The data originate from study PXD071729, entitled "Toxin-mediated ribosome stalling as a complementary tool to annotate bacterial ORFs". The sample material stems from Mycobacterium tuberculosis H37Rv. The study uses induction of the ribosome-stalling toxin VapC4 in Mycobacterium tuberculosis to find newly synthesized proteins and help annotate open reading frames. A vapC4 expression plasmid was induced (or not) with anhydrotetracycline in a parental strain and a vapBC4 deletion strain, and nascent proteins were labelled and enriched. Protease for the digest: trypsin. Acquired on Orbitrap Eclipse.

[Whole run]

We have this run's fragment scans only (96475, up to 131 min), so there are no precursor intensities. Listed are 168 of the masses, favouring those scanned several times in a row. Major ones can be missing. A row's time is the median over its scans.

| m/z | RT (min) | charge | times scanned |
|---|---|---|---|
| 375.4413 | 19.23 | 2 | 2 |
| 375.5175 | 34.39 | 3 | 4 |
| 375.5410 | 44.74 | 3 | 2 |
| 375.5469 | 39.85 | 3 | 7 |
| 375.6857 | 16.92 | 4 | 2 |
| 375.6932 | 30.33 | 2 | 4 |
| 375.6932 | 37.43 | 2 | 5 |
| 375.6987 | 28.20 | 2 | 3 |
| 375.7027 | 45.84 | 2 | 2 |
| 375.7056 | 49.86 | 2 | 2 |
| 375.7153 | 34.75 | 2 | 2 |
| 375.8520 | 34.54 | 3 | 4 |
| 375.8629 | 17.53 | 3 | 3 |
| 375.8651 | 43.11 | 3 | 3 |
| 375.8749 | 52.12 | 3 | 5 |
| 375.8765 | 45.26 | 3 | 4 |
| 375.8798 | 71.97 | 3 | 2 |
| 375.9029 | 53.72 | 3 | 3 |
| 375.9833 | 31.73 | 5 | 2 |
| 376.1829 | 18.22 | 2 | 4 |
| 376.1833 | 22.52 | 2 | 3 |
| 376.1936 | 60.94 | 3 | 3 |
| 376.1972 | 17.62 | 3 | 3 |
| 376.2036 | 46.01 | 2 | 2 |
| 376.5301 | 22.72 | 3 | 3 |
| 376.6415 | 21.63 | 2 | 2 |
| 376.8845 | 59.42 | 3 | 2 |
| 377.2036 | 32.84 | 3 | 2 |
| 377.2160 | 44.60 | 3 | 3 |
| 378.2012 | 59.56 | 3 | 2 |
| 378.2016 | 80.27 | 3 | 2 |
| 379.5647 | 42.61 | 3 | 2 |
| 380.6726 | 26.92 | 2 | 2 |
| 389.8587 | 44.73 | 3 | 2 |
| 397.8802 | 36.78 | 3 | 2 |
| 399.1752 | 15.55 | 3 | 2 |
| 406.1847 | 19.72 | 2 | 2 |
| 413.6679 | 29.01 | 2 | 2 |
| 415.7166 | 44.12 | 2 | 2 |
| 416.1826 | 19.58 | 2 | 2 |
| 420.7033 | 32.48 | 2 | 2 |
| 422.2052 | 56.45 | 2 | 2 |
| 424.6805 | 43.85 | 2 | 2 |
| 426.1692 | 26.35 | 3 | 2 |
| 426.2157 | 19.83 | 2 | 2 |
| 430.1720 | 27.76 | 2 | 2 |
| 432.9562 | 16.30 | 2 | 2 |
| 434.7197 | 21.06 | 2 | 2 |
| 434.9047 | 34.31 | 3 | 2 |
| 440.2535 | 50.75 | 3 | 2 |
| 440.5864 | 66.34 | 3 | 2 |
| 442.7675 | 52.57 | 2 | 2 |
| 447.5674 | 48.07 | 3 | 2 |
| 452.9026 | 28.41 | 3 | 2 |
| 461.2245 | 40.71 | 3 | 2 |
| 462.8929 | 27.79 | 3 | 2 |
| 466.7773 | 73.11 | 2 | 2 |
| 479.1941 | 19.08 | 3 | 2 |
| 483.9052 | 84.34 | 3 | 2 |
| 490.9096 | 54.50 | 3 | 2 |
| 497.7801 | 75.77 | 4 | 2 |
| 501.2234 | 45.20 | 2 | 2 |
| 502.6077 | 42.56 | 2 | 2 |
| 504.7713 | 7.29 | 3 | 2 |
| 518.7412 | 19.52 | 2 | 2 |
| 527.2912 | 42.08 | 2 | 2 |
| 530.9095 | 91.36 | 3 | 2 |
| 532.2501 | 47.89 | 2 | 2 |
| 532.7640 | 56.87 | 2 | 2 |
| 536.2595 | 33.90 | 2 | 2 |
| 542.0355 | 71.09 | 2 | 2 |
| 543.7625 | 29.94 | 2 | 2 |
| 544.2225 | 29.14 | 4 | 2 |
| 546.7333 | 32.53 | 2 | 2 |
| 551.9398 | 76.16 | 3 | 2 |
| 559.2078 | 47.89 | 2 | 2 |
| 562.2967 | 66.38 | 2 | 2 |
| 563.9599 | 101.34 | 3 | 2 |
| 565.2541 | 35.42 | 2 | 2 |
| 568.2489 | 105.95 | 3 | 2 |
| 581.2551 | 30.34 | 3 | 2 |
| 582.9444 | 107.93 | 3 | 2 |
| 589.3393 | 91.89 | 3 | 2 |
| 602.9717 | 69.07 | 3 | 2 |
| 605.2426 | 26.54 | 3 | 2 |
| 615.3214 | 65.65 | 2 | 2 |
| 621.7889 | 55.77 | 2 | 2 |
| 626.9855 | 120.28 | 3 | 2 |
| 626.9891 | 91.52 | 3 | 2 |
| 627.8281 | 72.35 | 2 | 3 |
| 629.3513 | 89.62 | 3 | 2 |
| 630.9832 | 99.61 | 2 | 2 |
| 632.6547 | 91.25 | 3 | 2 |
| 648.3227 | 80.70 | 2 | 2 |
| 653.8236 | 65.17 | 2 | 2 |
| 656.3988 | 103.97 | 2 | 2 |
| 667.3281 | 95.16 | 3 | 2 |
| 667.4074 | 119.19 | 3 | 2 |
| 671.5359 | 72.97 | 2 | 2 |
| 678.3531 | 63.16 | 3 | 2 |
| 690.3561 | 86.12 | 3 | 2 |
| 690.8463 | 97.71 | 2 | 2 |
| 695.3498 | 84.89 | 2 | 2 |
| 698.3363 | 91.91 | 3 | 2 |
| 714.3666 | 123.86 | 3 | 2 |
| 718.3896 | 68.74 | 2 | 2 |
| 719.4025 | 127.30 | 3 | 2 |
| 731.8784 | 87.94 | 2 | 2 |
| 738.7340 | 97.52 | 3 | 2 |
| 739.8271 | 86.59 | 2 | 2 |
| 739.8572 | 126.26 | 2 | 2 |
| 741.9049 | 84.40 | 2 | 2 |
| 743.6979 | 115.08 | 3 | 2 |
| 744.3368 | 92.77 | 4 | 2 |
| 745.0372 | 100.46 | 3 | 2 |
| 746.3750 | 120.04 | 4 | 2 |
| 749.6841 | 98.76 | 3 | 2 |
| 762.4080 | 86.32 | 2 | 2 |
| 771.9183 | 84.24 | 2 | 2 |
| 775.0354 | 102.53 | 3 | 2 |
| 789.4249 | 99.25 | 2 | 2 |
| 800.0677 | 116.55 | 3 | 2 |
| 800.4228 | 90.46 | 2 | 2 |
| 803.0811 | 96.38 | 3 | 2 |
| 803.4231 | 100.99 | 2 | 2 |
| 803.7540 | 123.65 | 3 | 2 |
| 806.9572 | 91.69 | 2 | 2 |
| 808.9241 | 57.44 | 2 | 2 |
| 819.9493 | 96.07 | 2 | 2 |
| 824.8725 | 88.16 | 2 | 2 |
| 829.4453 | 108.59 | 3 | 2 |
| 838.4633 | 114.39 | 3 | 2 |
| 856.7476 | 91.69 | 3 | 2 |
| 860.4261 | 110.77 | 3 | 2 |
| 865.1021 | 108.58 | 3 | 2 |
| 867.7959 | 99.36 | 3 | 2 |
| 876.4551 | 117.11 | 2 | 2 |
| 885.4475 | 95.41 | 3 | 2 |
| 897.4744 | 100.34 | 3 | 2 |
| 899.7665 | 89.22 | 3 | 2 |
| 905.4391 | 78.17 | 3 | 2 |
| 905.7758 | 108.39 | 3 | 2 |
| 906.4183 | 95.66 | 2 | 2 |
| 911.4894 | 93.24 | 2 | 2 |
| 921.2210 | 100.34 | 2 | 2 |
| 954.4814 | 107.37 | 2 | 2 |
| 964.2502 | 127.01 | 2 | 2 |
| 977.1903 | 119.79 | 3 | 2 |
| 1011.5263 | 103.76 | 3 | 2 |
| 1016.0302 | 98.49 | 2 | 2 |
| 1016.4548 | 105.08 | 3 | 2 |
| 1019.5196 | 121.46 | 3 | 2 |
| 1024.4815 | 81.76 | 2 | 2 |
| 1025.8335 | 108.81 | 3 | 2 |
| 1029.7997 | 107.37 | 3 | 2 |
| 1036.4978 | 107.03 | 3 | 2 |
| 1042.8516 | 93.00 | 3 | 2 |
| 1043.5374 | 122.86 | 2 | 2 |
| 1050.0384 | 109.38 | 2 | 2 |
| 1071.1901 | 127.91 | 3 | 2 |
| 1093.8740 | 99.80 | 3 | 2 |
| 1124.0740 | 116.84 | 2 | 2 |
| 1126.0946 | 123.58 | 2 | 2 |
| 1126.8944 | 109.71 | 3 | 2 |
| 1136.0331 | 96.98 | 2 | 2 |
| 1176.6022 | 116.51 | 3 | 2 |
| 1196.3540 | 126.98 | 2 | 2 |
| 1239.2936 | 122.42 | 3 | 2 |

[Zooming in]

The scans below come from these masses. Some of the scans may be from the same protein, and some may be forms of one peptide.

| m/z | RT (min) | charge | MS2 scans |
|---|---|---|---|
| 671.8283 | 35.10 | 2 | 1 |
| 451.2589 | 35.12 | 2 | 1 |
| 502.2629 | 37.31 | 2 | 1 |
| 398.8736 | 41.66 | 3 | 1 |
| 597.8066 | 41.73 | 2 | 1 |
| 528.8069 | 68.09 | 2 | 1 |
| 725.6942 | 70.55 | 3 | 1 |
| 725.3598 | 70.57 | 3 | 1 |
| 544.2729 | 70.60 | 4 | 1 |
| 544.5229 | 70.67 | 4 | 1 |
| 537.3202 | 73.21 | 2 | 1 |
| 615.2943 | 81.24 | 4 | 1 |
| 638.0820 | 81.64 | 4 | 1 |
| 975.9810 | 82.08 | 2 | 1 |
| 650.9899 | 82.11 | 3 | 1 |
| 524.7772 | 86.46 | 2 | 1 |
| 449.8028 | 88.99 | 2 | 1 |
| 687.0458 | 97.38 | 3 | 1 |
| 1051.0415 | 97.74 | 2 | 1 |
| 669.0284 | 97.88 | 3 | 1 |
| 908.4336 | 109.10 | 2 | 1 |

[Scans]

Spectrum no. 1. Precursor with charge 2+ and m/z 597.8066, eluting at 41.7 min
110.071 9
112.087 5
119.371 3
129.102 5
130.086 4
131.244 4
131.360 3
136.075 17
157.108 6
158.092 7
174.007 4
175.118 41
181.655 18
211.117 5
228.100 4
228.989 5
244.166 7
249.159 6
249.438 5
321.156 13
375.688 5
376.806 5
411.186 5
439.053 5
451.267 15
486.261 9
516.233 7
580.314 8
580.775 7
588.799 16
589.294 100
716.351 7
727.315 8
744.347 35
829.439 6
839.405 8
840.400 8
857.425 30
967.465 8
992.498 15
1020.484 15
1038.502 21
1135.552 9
What each peak is: 112.087 is imm(R-NH3); 136.075 is imm(Y); 157.108 is y1-H2O; 158.092 is y1-NH3; 175.118 is y1; 211.117 is b2-NH3; 321.156 is y2-NH3; 451.267 is y3; 516.233 is b4; 580.314 is y4; 588.799 is prec-H2O(2+); 589.294 is prec-NH3(2+); 716.351 is a6; 727.315 is b6-NH3; 744.347 is b6; 839.405 is y6; 840.400 is b7-NH3; 857.425 is b7; 967.465 is y7; 992.498 is a8; 1020.484 is b8; 1038.502 is y8
Candidate: RAQC(cam)VELYR - 0.99

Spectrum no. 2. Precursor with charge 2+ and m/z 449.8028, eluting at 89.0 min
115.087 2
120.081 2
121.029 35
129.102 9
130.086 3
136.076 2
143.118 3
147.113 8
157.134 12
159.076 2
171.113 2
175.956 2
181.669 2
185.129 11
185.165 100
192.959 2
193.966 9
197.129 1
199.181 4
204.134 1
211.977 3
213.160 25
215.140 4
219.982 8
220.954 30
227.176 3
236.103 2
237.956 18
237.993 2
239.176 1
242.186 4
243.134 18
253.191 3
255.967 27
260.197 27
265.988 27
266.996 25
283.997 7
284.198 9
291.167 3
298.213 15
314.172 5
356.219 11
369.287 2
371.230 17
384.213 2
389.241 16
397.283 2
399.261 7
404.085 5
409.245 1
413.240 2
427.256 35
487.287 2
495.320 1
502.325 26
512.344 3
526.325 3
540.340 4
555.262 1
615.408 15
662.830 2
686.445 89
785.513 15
What each peak is: 129.102 is y1-H2O; 130.086 is y1-NH3; 143.118 is internal VA-CO; 147.113 is y1; 157.134 is internal AI-CO; 171.113 is internal VA; 185.129 is internal AI; 185.165 is a2; 199.181 is internal II-CO; 213.160 is b2; 215.140 is internal IE-CO; 227.176 is internal II; 242.186 is y2-H2O; 243.134 is internal IE; 260.197 is y2; 284.198 is b3; 298.213 is internal AII; 356.219 is internal IIE; 369.287 is a4; 371.230 is y3-H2O; 389.241 is y3; 397.283 is b4; 427.256 is internal AIIE; 502.325 is y4; 615.408 is y5; 686.445 is y6; 785.513 is y7
Candidate: LVAIIELK - 0.99

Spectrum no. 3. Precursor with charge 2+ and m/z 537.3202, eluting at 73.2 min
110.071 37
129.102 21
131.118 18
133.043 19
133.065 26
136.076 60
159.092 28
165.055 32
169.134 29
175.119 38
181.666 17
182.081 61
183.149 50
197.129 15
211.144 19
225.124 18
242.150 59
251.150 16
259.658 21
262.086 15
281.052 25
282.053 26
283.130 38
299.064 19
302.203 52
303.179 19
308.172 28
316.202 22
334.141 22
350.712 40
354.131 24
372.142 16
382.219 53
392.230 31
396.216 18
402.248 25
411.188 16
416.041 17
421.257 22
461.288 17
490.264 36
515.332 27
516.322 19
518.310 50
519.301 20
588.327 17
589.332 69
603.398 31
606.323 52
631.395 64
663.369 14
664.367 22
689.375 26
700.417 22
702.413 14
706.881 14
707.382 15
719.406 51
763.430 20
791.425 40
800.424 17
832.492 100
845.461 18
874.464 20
What each peak is: 175.119 is y1; 225.124 is b2-NH3; 242.150 is b2; 606.323 is y6; 719.406 is y7; 832.492 is y8
Candidate: LQLLSSVASR - 0.90

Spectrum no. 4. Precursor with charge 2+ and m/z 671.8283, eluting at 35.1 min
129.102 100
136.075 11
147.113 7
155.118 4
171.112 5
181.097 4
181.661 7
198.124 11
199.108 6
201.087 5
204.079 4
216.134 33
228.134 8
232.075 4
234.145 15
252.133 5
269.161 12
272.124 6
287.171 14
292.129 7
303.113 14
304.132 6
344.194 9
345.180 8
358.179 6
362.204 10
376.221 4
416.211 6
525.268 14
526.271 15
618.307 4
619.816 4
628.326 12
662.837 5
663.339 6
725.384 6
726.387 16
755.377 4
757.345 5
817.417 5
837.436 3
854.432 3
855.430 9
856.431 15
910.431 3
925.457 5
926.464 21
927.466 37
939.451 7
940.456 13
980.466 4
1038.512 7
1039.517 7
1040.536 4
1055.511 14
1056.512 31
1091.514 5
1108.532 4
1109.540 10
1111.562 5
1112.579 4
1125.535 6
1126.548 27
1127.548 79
What each peak is: 129.102 is y1-H2O; 147.113 is y1; 204.079 is a2; 232.075 is b2; 303.113 is b3; 757.345 is y7; 856.431 is y8; 910.431 is y9-NH3; 927.466 is y9; 939.451 is b9; 1040.536 is y10; 1111.562 is y11
Candidate: C(cam)AAIAVSEHGAEK - 0.90
Apparently also in the isolation window: SKAEAESLYQSK, 2+, precursor 670.84. Ions: 216.134 is b2; 234.145 is y2; 287.171 is b3; 362.204 is y3; 416.211 is b4; 525.268 is y4; 725.384 is y6; 925.457 is y8; 1125.535 is y10

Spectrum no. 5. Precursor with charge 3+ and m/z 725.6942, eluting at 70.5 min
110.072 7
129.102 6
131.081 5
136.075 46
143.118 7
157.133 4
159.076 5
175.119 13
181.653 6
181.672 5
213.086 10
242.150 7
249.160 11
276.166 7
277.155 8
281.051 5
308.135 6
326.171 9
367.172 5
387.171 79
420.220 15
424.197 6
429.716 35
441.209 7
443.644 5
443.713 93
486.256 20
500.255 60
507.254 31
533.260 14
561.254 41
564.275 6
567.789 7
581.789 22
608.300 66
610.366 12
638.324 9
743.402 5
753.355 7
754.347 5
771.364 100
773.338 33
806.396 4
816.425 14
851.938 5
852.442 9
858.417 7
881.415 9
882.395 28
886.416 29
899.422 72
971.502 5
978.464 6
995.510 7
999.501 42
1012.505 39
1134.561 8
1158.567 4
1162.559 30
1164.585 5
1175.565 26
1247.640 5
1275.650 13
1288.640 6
What each peak is: 110.072 is imm(H); 131.081 is a2; 136.075 is imm(Y); 159.076 is b2; 175.119 is y1; 213.086 is internal PD; 242.150 is internal LQ; 249.160 is internal LY-CO; 276.166 is y2; 277.155 is internal LY; 326.171 is internal PDI; 367.172 is b4; 387.171 is b8(2+); 420.220 is y4; 424.197 is b5; 441.209 is y8-H2O(2+); 443.713 is b9(2+); 500.255 is b10(2+); 507.254 is y5; 533.260 is a6; 561.254 is b6; 581.789 is b11(2+); 608.300 is y6; 638.324 is b12(2+); 753.355 is y7-H2O; 771.364 is y7; 773.338 is b8; 858.417 is a9; 881.415 is y8-H2O; 882.395 is y8-NH3; 886.416 is b9; 899.422 is y8; 971.502 is a10; 999.501 is b10; 1012.505 is y9; 1162.559 is b11; 1175.565 is y10; 1275.650 is b12
Candidate: SAAHGHPDILYLQYTSGSTR with an M+1 precursor - 0.99

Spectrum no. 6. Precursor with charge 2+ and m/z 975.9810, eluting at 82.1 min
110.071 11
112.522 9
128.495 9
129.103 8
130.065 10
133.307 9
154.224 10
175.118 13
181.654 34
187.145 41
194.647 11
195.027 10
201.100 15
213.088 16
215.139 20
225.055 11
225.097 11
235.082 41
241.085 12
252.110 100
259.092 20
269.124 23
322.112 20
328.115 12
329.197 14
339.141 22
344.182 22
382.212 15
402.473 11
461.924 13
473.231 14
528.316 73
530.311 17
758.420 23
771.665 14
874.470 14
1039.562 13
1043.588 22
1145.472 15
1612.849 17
What each peak is: 110.071 is imm(H); 175.118 is y1; 235.082 is b2-NH3; 252.110 is b2; 322.112 is b3-NH3; 328.115 is internal PDD; 329.197 is y3; 339.141 is b3; 758.420 is y7; 1043.588 is y10; 1612.849 is y15
Candidate: NHSPDDIEATIQTISPGR - 0.90

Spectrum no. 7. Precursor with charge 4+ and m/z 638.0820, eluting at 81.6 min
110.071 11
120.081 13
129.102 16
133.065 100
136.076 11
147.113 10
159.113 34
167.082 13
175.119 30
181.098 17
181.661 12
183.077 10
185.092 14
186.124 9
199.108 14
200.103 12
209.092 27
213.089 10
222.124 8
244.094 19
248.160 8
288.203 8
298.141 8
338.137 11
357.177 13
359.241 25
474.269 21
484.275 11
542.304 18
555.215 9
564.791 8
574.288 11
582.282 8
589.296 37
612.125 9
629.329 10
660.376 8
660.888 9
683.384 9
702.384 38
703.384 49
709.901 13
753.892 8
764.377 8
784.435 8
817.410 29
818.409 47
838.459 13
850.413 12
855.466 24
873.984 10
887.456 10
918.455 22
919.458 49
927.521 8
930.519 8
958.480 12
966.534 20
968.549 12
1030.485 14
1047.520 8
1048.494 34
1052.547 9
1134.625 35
What each peak is: 110.071 is imm(H); 129.102 is y1-H2O; 147.113 is y1; 660.376 is y13(2+); 683.384 is y6; 709.901 is y14(2+); 838.459 is y16(2+); 873.984 is y17(2+); 930.519 is y18(2+); 966.534 is y9; 1134.625 is y11
Candidate: EMSVNELAEQVGKPAPSVSQHLAK - 0.90

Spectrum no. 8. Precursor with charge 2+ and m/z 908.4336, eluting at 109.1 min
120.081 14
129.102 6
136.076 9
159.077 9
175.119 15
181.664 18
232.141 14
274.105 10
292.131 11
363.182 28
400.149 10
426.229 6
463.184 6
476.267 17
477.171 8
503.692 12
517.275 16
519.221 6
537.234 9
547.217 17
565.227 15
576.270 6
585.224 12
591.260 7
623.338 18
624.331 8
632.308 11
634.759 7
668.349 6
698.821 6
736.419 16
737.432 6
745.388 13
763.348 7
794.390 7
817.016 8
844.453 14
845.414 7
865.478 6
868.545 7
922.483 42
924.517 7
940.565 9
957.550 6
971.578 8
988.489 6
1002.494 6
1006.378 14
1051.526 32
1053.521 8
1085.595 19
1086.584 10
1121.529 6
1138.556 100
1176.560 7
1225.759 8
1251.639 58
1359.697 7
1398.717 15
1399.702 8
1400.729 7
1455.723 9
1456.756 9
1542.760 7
What each peak is: 120.081 is imm(F); 159.077 is b2; 175.119 is y1; 232.141 is y2; 274.105 is b3; 292.131 is internal SGF; 363.182 is y3; 400.149 is b5-H2O; 476.267 is y4; 537.234 is a6; 547.217 is b6-H2O; 565.227 is b6; 623.338 is y5; 736.419 is y6; 922.483 is y8; 1051.526 is y9; 1121.529 is y10-NH3; 1138.556 is y10; 1251.639 is y11; 1398.717 is y12; 1455.723 is y13; 1542.760 is y14
Candidate: TGDSGFLSEGELFIMGR - 0.99

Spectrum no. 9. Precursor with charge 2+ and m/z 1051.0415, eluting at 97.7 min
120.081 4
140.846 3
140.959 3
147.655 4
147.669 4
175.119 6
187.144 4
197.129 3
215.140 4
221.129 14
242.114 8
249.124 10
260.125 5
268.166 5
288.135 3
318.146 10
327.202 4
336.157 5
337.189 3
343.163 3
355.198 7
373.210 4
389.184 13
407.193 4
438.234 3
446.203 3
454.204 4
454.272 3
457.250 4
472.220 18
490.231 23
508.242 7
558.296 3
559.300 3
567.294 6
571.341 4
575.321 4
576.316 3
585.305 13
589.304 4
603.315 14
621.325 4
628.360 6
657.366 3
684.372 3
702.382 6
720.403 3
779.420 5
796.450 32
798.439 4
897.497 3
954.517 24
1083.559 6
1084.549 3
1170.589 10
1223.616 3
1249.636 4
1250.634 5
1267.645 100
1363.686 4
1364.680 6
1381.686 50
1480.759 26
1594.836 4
What each peak is: 120.081 is imm(F); 175.119 is y1; 187.144 is internal TI-CO; 197.129 is internal TI-H2O; 215.140 is internal TI; 221.129 is a2; 242.114 is internal SAT-H2O; 249.124 is b2; 260.125 is internal SAT; 318.146 is b3-H2O; 327.202 is internal IVN; 336.157 is b3; 373.210 is internal SATI; 389.184 is b4-H2O; 407.193 is b4; 490.231 is b5-H2O; 508.242 is b5; 571.341 is y4; 603.315 is b6-H2O; 621.325 is b6; 628.360 is y5; 702.382 is b7-H2O; 779.420 is y7-NH3; 796.450 is y7; 897.497 is y8; 954.517 is y9; 1083.559 is y10; 1170.589 is y11; 1249.636 is y12-H2O; 1250.634 is y12-H2O+i; 1267.645 is y12; 1363.686 is y13-H2O; 1381.686 is y13; 1480.759 is y14
Candidate: TFSATIVNPSEGTPAGPWLR - 0.99

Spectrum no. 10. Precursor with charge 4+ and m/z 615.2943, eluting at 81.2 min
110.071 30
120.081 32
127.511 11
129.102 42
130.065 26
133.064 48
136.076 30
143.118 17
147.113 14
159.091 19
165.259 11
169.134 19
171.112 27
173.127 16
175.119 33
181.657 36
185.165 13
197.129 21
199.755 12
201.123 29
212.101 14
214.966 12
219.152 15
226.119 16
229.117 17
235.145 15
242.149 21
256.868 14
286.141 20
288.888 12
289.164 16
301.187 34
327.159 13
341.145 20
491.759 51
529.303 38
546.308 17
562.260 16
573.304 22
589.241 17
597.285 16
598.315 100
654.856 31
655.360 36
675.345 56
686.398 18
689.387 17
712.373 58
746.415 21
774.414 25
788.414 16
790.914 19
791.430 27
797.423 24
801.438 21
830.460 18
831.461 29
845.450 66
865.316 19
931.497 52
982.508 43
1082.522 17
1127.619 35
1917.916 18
What each peak is: 110.071 is imm(H); 175.119 is y1; 286.141 is internal GLD; 491.759 is y9(2+); 562.260 is y5; 589.241 is b5; 598.315 is y12(2+); 654.856 is y13(2+); 655.360 is y13(2+)+i; 675.345 is y6; 712.373 is y14(2+); 797.423 is y16(2+); 845.450 is y8; 982.508 is y9
Candidate: TKDEDM(ox)EGLDLGGVHGILNGSER - 0.99

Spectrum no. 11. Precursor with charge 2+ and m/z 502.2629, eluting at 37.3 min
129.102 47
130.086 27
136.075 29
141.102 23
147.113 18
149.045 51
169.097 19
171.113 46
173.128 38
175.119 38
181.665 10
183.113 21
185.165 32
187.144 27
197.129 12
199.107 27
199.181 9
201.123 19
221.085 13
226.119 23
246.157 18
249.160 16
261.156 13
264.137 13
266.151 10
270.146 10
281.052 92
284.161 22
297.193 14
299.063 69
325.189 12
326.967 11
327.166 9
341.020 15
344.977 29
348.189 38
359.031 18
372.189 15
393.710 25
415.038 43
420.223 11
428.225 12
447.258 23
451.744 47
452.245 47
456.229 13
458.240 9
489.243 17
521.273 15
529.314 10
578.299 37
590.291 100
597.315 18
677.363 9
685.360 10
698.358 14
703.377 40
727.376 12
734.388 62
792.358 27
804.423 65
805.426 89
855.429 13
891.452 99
What each peak is: 129.102 is y1-H2O; 130.086 is y1-NH3; 147.113 is y1; 171.113 is a2; 199.107 is b2; 226.119 is internal PAG; 261.156 is y2; 270.146 is b3; 325.189 is internal PAGV; 327.166 is b4; 348.189 is y3; 447.258 is y4; 451.744 is y9(2+); 452.245 is y9(2+)+i; 456.229 is internal PAGVM; 578.299 is y5; 677.363 is y6; 734.388 is y7; 805.426 is y8
Candidate: TPAGVMVSNK - 0.90

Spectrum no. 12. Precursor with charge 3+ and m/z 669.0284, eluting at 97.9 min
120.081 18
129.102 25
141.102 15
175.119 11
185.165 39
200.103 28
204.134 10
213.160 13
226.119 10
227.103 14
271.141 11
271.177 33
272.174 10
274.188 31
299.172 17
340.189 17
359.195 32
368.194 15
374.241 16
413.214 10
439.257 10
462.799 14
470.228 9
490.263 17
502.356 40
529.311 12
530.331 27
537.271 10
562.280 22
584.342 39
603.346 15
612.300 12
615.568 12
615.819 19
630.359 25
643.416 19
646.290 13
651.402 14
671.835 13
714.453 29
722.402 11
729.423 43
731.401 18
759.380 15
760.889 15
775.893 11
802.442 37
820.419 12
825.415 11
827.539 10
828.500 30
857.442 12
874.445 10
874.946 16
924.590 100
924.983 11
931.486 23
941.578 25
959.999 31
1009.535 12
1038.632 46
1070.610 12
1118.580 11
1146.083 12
What each peak is: 120.081 is imm(F); 175.119 is y1; 272.174 is y2; 722.402 is b7-NH3; 775.893 is y15(2+); 1118.580 is y11
Candidate: QLVIDAVFNAEHAGPGIPR with an M+1 precursor - 0.35

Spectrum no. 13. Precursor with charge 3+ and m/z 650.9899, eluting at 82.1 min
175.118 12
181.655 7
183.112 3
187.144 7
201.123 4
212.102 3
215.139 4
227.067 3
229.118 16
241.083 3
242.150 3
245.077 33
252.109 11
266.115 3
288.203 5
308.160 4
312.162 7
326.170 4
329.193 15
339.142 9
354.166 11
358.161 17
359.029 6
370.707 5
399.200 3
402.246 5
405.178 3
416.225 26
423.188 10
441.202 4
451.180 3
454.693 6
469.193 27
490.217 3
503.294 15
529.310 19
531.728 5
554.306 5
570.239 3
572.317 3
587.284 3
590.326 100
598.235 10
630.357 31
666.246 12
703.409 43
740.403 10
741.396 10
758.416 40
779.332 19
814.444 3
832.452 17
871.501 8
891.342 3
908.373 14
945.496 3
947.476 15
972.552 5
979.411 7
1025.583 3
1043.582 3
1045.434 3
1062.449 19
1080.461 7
The same neutral mass as scan 6, in a different charge state and at about the same time. Recurring here: scan 6's b2, b3, y1, y3, y7 and y10.
What each peak is: 175.118 is y1; 183.112 is internal IS-H2O; 187.144 is internal TI-CO; 201.123 is internal IS; 215.139 is internal TI; 229.118 is internal DI; 242.150 is internal IQ; 252.109 is b2; 329.193 is y3; 339.142 is b3; 358.161 is internal DIE; 370.707 is y7-H2O(2+); 399.200 is y4-NH3; 416.225 is y4; 454.693 is b8(2+); 529.310 is y5; 531.728 is b10-H2O(2+); 570.239 is internal PDDIE; 630.357 is y6; 666.246 is b6; 740.403 is y7-H2O; 741.396 is y7-NH3; 758.416 is y7; 779.332 is b7; 871.501 is y8; 891.342 is b8-NH3; 908.373 is b8; 972.552 is y9; 979.411 is b9; 1025.583 is y10-H2O; 1043.582 is y10; 1062.449 is b10-H2O; 1080.461 is b10
Candidate: NHSPDDIEATIQTISPGR - 0.99

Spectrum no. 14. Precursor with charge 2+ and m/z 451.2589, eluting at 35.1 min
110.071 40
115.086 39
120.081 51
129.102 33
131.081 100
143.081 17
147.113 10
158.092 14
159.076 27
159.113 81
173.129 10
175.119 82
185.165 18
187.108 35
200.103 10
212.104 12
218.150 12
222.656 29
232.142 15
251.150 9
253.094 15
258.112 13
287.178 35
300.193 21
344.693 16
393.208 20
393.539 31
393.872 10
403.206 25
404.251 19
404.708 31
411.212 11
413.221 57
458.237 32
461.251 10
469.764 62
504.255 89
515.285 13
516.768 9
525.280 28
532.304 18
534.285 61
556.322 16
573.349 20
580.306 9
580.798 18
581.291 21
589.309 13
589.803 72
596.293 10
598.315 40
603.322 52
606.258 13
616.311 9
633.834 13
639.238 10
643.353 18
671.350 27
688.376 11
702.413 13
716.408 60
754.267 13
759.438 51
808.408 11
What each peak is: 115.086 is a2; 129.102 is y1-H2O; 143.081 is b2; 147.113 is y1; 200.103 is b3; 218.150 is y2; 300.193 is y3-NH3; 404.251 is y4; 515.285 is y5-NH3; 532.304 is y5; 702.413 is y7; 759.438 is y8
Candidate: AAGGLQSVAK - 0.90
Apparently also in the isolation window: SVLVTGGNR, 2+, precursor 451.76. Ions: 175.119 is y1; 187.108 is b2; 403.206 is y4; 504.255 is y5; 603.322 is y6; 716.408 is y7

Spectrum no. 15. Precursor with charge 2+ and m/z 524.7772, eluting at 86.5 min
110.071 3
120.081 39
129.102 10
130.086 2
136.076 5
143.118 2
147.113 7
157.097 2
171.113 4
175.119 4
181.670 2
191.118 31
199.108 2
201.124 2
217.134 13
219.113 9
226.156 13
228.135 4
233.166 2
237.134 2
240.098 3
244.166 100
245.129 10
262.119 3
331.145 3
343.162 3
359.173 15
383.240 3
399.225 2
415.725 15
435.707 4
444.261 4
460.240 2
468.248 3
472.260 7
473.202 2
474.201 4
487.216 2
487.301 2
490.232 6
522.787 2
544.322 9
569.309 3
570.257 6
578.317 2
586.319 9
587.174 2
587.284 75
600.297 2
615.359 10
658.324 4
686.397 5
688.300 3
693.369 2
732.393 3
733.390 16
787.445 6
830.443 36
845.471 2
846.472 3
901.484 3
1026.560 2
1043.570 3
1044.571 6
What each peak is: 120.081 is imm(F); 129.102 is y1-H2O; 130.086 is y1-NH3; 147.113 is y1; 191.118 is a2; 217.134 is internal PF-CO; 219.113 is b2; 226.156 is y2-H2O; 228.135 is internal NL; 244.166 is y2; 245.129 is internal PF; 262.119 is internal FN; 343.162 is internal NLD; 359.173 is internal PFN; 415.725 is y7(2+); 472.260 is internal PFNL; 490.232 is internal FNLD; 586.319 is y5; 587.284 is internal PFNLD; 733.390 is y6; 830.443 is y7; 901.484 is y8
Candidate: FAPFNLDPK - 0.99
Apparently also in the isolation window: C(cam)AVLDEVTAAGLQAR, 3+, precursor 525.27. Ions: 175.119 is y1; 331.145 is b3; 487.301 is y4; 544.322 is y5; 615.359 is y6; 686.397 is y7; 688.300 is b6; 787.445 is y8

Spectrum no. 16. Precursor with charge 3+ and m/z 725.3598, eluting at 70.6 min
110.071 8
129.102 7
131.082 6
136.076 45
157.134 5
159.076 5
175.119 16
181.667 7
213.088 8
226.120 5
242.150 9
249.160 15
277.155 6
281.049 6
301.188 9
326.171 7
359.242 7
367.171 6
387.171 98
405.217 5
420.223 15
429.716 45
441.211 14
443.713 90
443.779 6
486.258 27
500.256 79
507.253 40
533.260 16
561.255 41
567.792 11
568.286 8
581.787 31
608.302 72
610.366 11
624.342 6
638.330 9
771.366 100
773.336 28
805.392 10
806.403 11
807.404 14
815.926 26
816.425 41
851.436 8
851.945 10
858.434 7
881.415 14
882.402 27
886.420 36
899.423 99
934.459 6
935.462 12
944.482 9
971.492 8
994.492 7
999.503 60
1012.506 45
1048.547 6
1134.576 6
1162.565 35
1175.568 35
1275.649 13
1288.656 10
What each peak is: 110.071 is imm(H); 131.082 is a2; 136.076 is imm(Y); 159.076 is b2; 175.119 is y1; 213.088 is internal PD; 242.150 is internal LQ; 249.160 is internal LY-CO; 277.155 is internal LY; 326.171 is internal PDI; 367.171 is b4; 387.171 is b8(2+); 405.217 is internal YLQ; 420.223 is y4; 441.211 is y8-H2O(2+); 443.713 is b9(2+); 500.256 is b10(2+); 507.253 is y5; 533.260 is a6; 561.255 is b6; 581.787 is b11(2+); 608.302 is y6; 638.330 is b12(2+); 771.366 is y7; 773.336 is b8; 881.415 is y8-H2O; 882.402 is y8-NH3; 886.420 is b9; 899.423 is y8; 994.492 is y9-H2O; 999.503 is b10; 1012.506 is y9; 1134.576 is a11; 1162.565 is b11; 1175.568 is y10; 1275.649 is b12; 1288.656 is y11
Candidate: SAAHGHPDILYLQYTSGSTR - 0.99

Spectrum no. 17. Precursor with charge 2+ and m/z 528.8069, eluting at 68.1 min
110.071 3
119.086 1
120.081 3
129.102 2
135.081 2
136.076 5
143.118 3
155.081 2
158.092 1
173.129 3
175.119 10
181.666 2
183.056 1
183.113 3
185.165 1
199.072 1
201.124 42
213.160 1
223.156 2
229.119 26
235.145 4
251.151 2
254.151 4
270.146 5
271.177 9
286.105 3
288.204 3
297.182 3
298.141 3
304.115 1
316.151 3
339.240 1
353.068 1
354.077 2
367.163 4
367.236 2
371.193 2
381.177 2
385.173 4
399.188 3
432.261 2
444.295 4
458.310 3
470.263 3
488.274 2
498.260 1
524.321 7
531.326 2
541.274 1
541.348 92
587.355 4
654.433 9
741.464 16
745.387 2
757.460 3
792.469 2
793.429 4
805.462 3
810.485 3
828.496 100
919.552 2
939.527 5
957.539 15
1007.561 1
What each peak is: 155.081 is internal PG; 158.092 is y1-NH3; 175.119 is y1; 185.165 is internal VL-CO; 201.124 is a2; 213.160 is internal VL; 229.119 is b2; 254.151 is internal PGV; 271.177 is y5(2+); 286.105 is internal ESS-H2O; 288.204 is y2; 298.141 is b3-H2O; 304.115 is internal ESS; 316.151 is b3; 367.236 is internal LPGV; 385.173 is b4-H2O; 444.295 is y4; 470.263 is y9-H2O(2+); 498.260 is b5-H2O; 524.321 is y5-NH3; 541.348 is y5; 654.433 is y6; 741.464 is y7; 810.485 is y8-H2O; 828.496 is y8; 939.527 is y9-H2O; 957.539 is y9
Candidate: VESSLPGVLR - 0.99

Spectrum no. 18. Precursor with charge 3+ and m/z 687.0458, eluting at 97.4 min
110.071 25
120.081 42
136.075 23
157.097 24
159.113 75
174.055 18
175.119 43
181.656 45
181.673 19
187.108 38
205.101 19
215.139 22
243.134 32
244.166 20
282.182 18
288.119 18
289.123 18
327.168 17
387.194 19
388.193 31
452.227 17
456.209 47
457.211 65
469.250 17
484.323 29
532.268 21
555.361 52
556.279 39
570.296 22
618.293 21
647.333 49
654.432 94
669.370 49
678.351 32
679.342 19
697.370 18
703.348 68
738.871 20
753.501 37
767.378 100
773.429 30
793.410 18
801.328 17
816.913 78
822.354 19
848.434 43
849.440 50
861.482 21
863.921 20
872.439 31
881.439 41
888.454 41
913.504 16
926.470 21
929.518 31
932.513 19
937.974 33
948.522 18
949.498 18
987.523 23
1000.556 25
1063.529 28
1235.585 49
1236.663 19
What each peak is: 110.071 is imm(H); 175.119 is y1; 452.227 is b4; 484.323 is y4; 555.361 is y5; 654.432 is y6; 753.501 is y7; 888.454 is b8; 987.523 is b9; 1000.556 is y9
Candidate: SNLHPLPEVASC(cam)VVAPLVR with an M+1 precursor - 0.99

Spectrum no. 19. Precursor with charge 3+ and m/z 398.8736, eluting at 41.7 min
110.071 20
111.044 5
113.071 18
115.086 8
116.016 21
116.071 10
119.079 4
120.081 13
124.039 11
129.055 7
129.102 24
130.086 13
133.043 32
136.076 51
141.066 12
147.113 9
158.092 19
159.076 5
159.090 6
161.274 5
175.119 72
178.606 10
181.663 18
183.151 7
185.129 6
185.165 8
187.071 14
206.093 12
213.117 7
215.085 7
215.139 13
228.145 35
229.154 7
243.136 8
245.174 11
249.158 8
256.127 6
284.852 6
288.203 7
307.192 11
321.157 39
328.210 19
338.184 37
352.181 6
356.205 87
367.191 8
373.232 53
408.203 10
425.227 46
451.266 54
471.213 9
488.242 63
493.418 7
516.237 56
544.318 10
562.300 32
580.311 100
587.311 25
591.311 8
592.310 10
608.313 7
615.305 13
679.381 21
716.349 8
Same neutral mass as scan 1, in a different charge state and at about the same time. Recurring here: that scan's b4, y1, y3 and y4.
What each peak is: 133.043 is imm(C(cam)); 136.076 is imm(Y); 158.092 is y1-NH3; 175.119 is y1; 178.606 is b3(2+); 215.139 is internal EL-CO; 228.145 is b2; 243.136 is internal EL; 321.157 is y2-NH3; 328.210 is a3; 338.184 is y2; 356.205 is b3; 451.266 is y3; 488.242 is a4; 516.237 is b4; 562.300 is y4-H2O; 580.311 is y4; 587.311 is a5; 615.305 is b5; 679.381 is y5
Candidate: RAQC(cam)VELYR - 0.99

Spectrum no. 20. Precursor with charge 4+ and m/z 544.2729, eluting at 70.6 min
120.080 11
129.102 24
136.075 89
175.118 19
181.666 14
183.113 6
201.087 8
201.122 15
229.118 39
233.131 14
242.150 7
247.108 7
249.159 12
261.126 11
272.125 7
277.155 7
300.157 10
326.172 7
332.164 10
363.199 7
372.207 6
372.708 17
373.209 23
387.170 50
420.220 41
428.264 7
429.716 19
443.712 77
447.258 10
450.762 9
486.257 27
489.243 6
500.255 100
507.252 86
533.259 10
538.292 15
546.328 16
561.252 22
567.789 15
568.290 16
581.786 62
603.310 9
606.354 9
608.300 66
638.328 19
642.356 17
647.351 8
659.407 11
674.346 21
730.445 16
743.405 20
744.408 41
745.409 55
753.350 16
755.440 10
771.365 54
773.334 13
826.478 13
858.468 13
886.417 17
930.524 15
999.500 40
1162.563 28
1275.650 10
Same neutral mass as scan 16, in a different charge state and at about the same time. The peaks in common include that scan's b11(2+), b12, b12(2+), y1, y4, y5, y6 and y7.
What each peak is: 136.075 is imm(Y); 175.118 is y1; 201.122 is internal DI-CO; 229.118 is internal DI; 242.150 is internal LQ; 249.159 is internal LY-CO; 272.125 is b6-H2O(2+); 277.155 is internal LY; 326.172 is internal PDI; 363.199 is y3; 387.170 is b8(2+); 420.220 is y4; 443.712 is b9(2+); 489.243 is y5-H2O; 500.255 is b10(2+); 507.252 is y5; 533.259 is a6; 561.252 is b6; 581.786 is b11(2+); 603.310 is y16(3+); 608.300 is y6; 638.328 is b12(2+); 753.350 is y7-H2O; 771.365 is y7; 773.334 is b8; 886.417 is b9; 999.500 is b10; 1162.563 is b11; 1275.650 is b12
Candidate: SAAHGHPDILYLQYTSGSTR - 0.99
Apparently also in the isolation window: GVAEAIVAATGK, 2+, precursor 543.81. Ions: 447.258 is y5; 546.328 is y6; 659.407 is y7; 730.445 is y8; 930.524 is y10

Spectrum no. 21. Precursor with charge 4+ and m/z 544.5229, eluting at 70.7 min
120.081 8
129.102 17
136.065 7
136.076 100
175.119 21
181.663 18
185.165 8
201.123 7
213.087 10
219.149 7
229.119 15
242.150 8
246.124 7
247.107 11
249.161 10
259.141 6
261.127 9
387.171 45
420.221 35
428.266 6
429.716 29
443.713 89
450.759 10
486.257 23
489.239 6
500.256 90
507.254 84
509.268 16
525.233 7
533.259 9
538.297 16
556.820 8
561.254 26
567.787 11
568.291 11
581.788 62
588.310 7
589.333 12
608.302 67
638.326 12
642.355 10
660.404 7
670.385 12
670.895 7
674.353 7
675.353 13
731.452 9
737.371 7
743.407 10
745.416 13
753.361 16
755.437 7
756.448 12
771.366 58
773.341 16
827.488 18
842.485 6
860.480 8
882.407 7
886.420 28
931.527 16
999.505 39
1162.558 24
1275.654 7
What each peak is: 136.076 is imm(Y); 175.119 is y1; 201.123 is internal DI-CO; 213.087 is internal PD; 229.119 is internal DI; 242.150 is internal LQ; 259.141 is y2-NH3; 387.171 is b8(2+); 420.221 is y4; 443.713 is b9(2+); 489.239 is y5-H2O; 500.256 is b10(2+); 507.254 is y5; 533.259 is a6; 561.254 is b6; 581.788 is b11(2+); 608.302 is y6; 638.326 is b12(2+); 753.361 is y7-H2O; 771.366 is y7; 773.341 is b8; 886.420 is b9; 999.505 is b10; 1162.558 is b11; 1275.654 is b12
Candidate: SAAHGHPDILYLQYTSGSTR with an M+1 precursor - 0.99

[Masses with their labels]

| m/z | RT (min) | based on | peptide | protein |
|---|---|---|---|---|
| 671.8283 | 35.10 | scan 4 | C(cam)AAIAVSEHGAEK | fadD25 |
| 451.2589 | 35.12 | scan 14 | AAGGLQSVAK | kmtR |
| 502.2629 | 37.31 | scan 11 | TPAGVMVSNK | fadD25 |
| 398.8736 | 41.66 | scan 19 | RAQC(cam)VELYR | fadD25 |
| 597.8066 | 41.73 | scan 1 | RAQC(cam)VELYR | fadD25 |
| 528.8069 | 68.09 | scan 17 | VESSLPGVLR | fadD25 |
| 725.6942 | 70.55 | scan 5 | SAAHGHPDILYLQYTSGSTR with an M+1 precursor | fadD25 |
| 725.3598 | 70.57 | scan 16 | SAAHGHPDILYLQYTSGSTR | fadD25 |
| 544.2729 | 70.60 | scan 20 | SAAHGHPDILYLQYTSGSTR | fadD25 |
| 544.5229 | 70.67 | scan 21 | SAAHGHPDILYLQYTSGSTR with an M+1 precursor | fadD25 |
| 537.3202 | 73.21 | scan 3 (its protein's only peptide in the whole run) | LQLLSSVASR | Possible transcriptional regulatory protein (Probably ArsR-family) (P71941) (rests on one peptide) |
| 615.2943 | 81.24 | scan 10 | TKDEDM(ox)EGLDLGGVHGILNGSER | fadD25 |
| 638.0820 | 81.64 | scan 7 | EMSVNELAEQVGKPAPSVSQHLAK | kmtR |
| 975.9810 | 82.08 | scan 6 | NHSPDDIEATIQTISPGR | fadD25 |
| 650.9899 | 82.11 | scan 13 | NHSPDDIEATIQTISPGR | fadD25 |
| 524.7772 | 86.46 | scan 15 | FAPFNLDPK | fadD25 |
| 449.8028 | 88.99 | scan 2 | LVAIIELK | fadD25 (or a close relative) |
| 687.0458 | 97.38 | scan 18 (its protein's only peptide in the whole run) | SNLHPLPEVASC(cam)VVAPLVR with an M+1 precursor | Possible transcriptional regulatory protein (Probably ArsR-family) (P71941) (rests on one peptide) |
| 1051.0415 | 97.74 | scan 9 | TFSATIVNPSEGTPAGPWLR | fadD25 |
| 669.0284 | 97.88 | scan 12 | QLVIDAVFNAEHAGPGIPR with an M+1 precursor (only a guess) | kmtR, if the peptide is right |
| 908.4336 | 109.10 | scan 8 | TGDSGFLSEGELFIMGR | fadD25 |

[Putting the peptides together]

- Scans 1, 2, 4, 5, 6, 8, 9, 10, 11, 13, 15, 16, 17, 19, 20 and 21: 11 peptides of Putative fatty-acid--CoA ligase fadD25 (fadD25, P9WQ45). These scans cover residues 4-13, 161-190, 284-306, 319-327, 428-464, 475-513 and 566-574 of its 583 residues. 1 of the peptides could also come from a close relative.
- Scans 3 and 18: 2 peptides of Possible transcriptional regulatory protein (Probably ArsR-family) (Rv2642, P71941). These scans cover residues 2-20 and 44-53 of its 126 residues.
- Scans 7 and 14: 2 peptides of HTH-type transcriptional regulator KmtR (kmtR, O53838). These scans cover residues 41-64 and 113-122 of its 130 residues. Scan 12 may belong here too.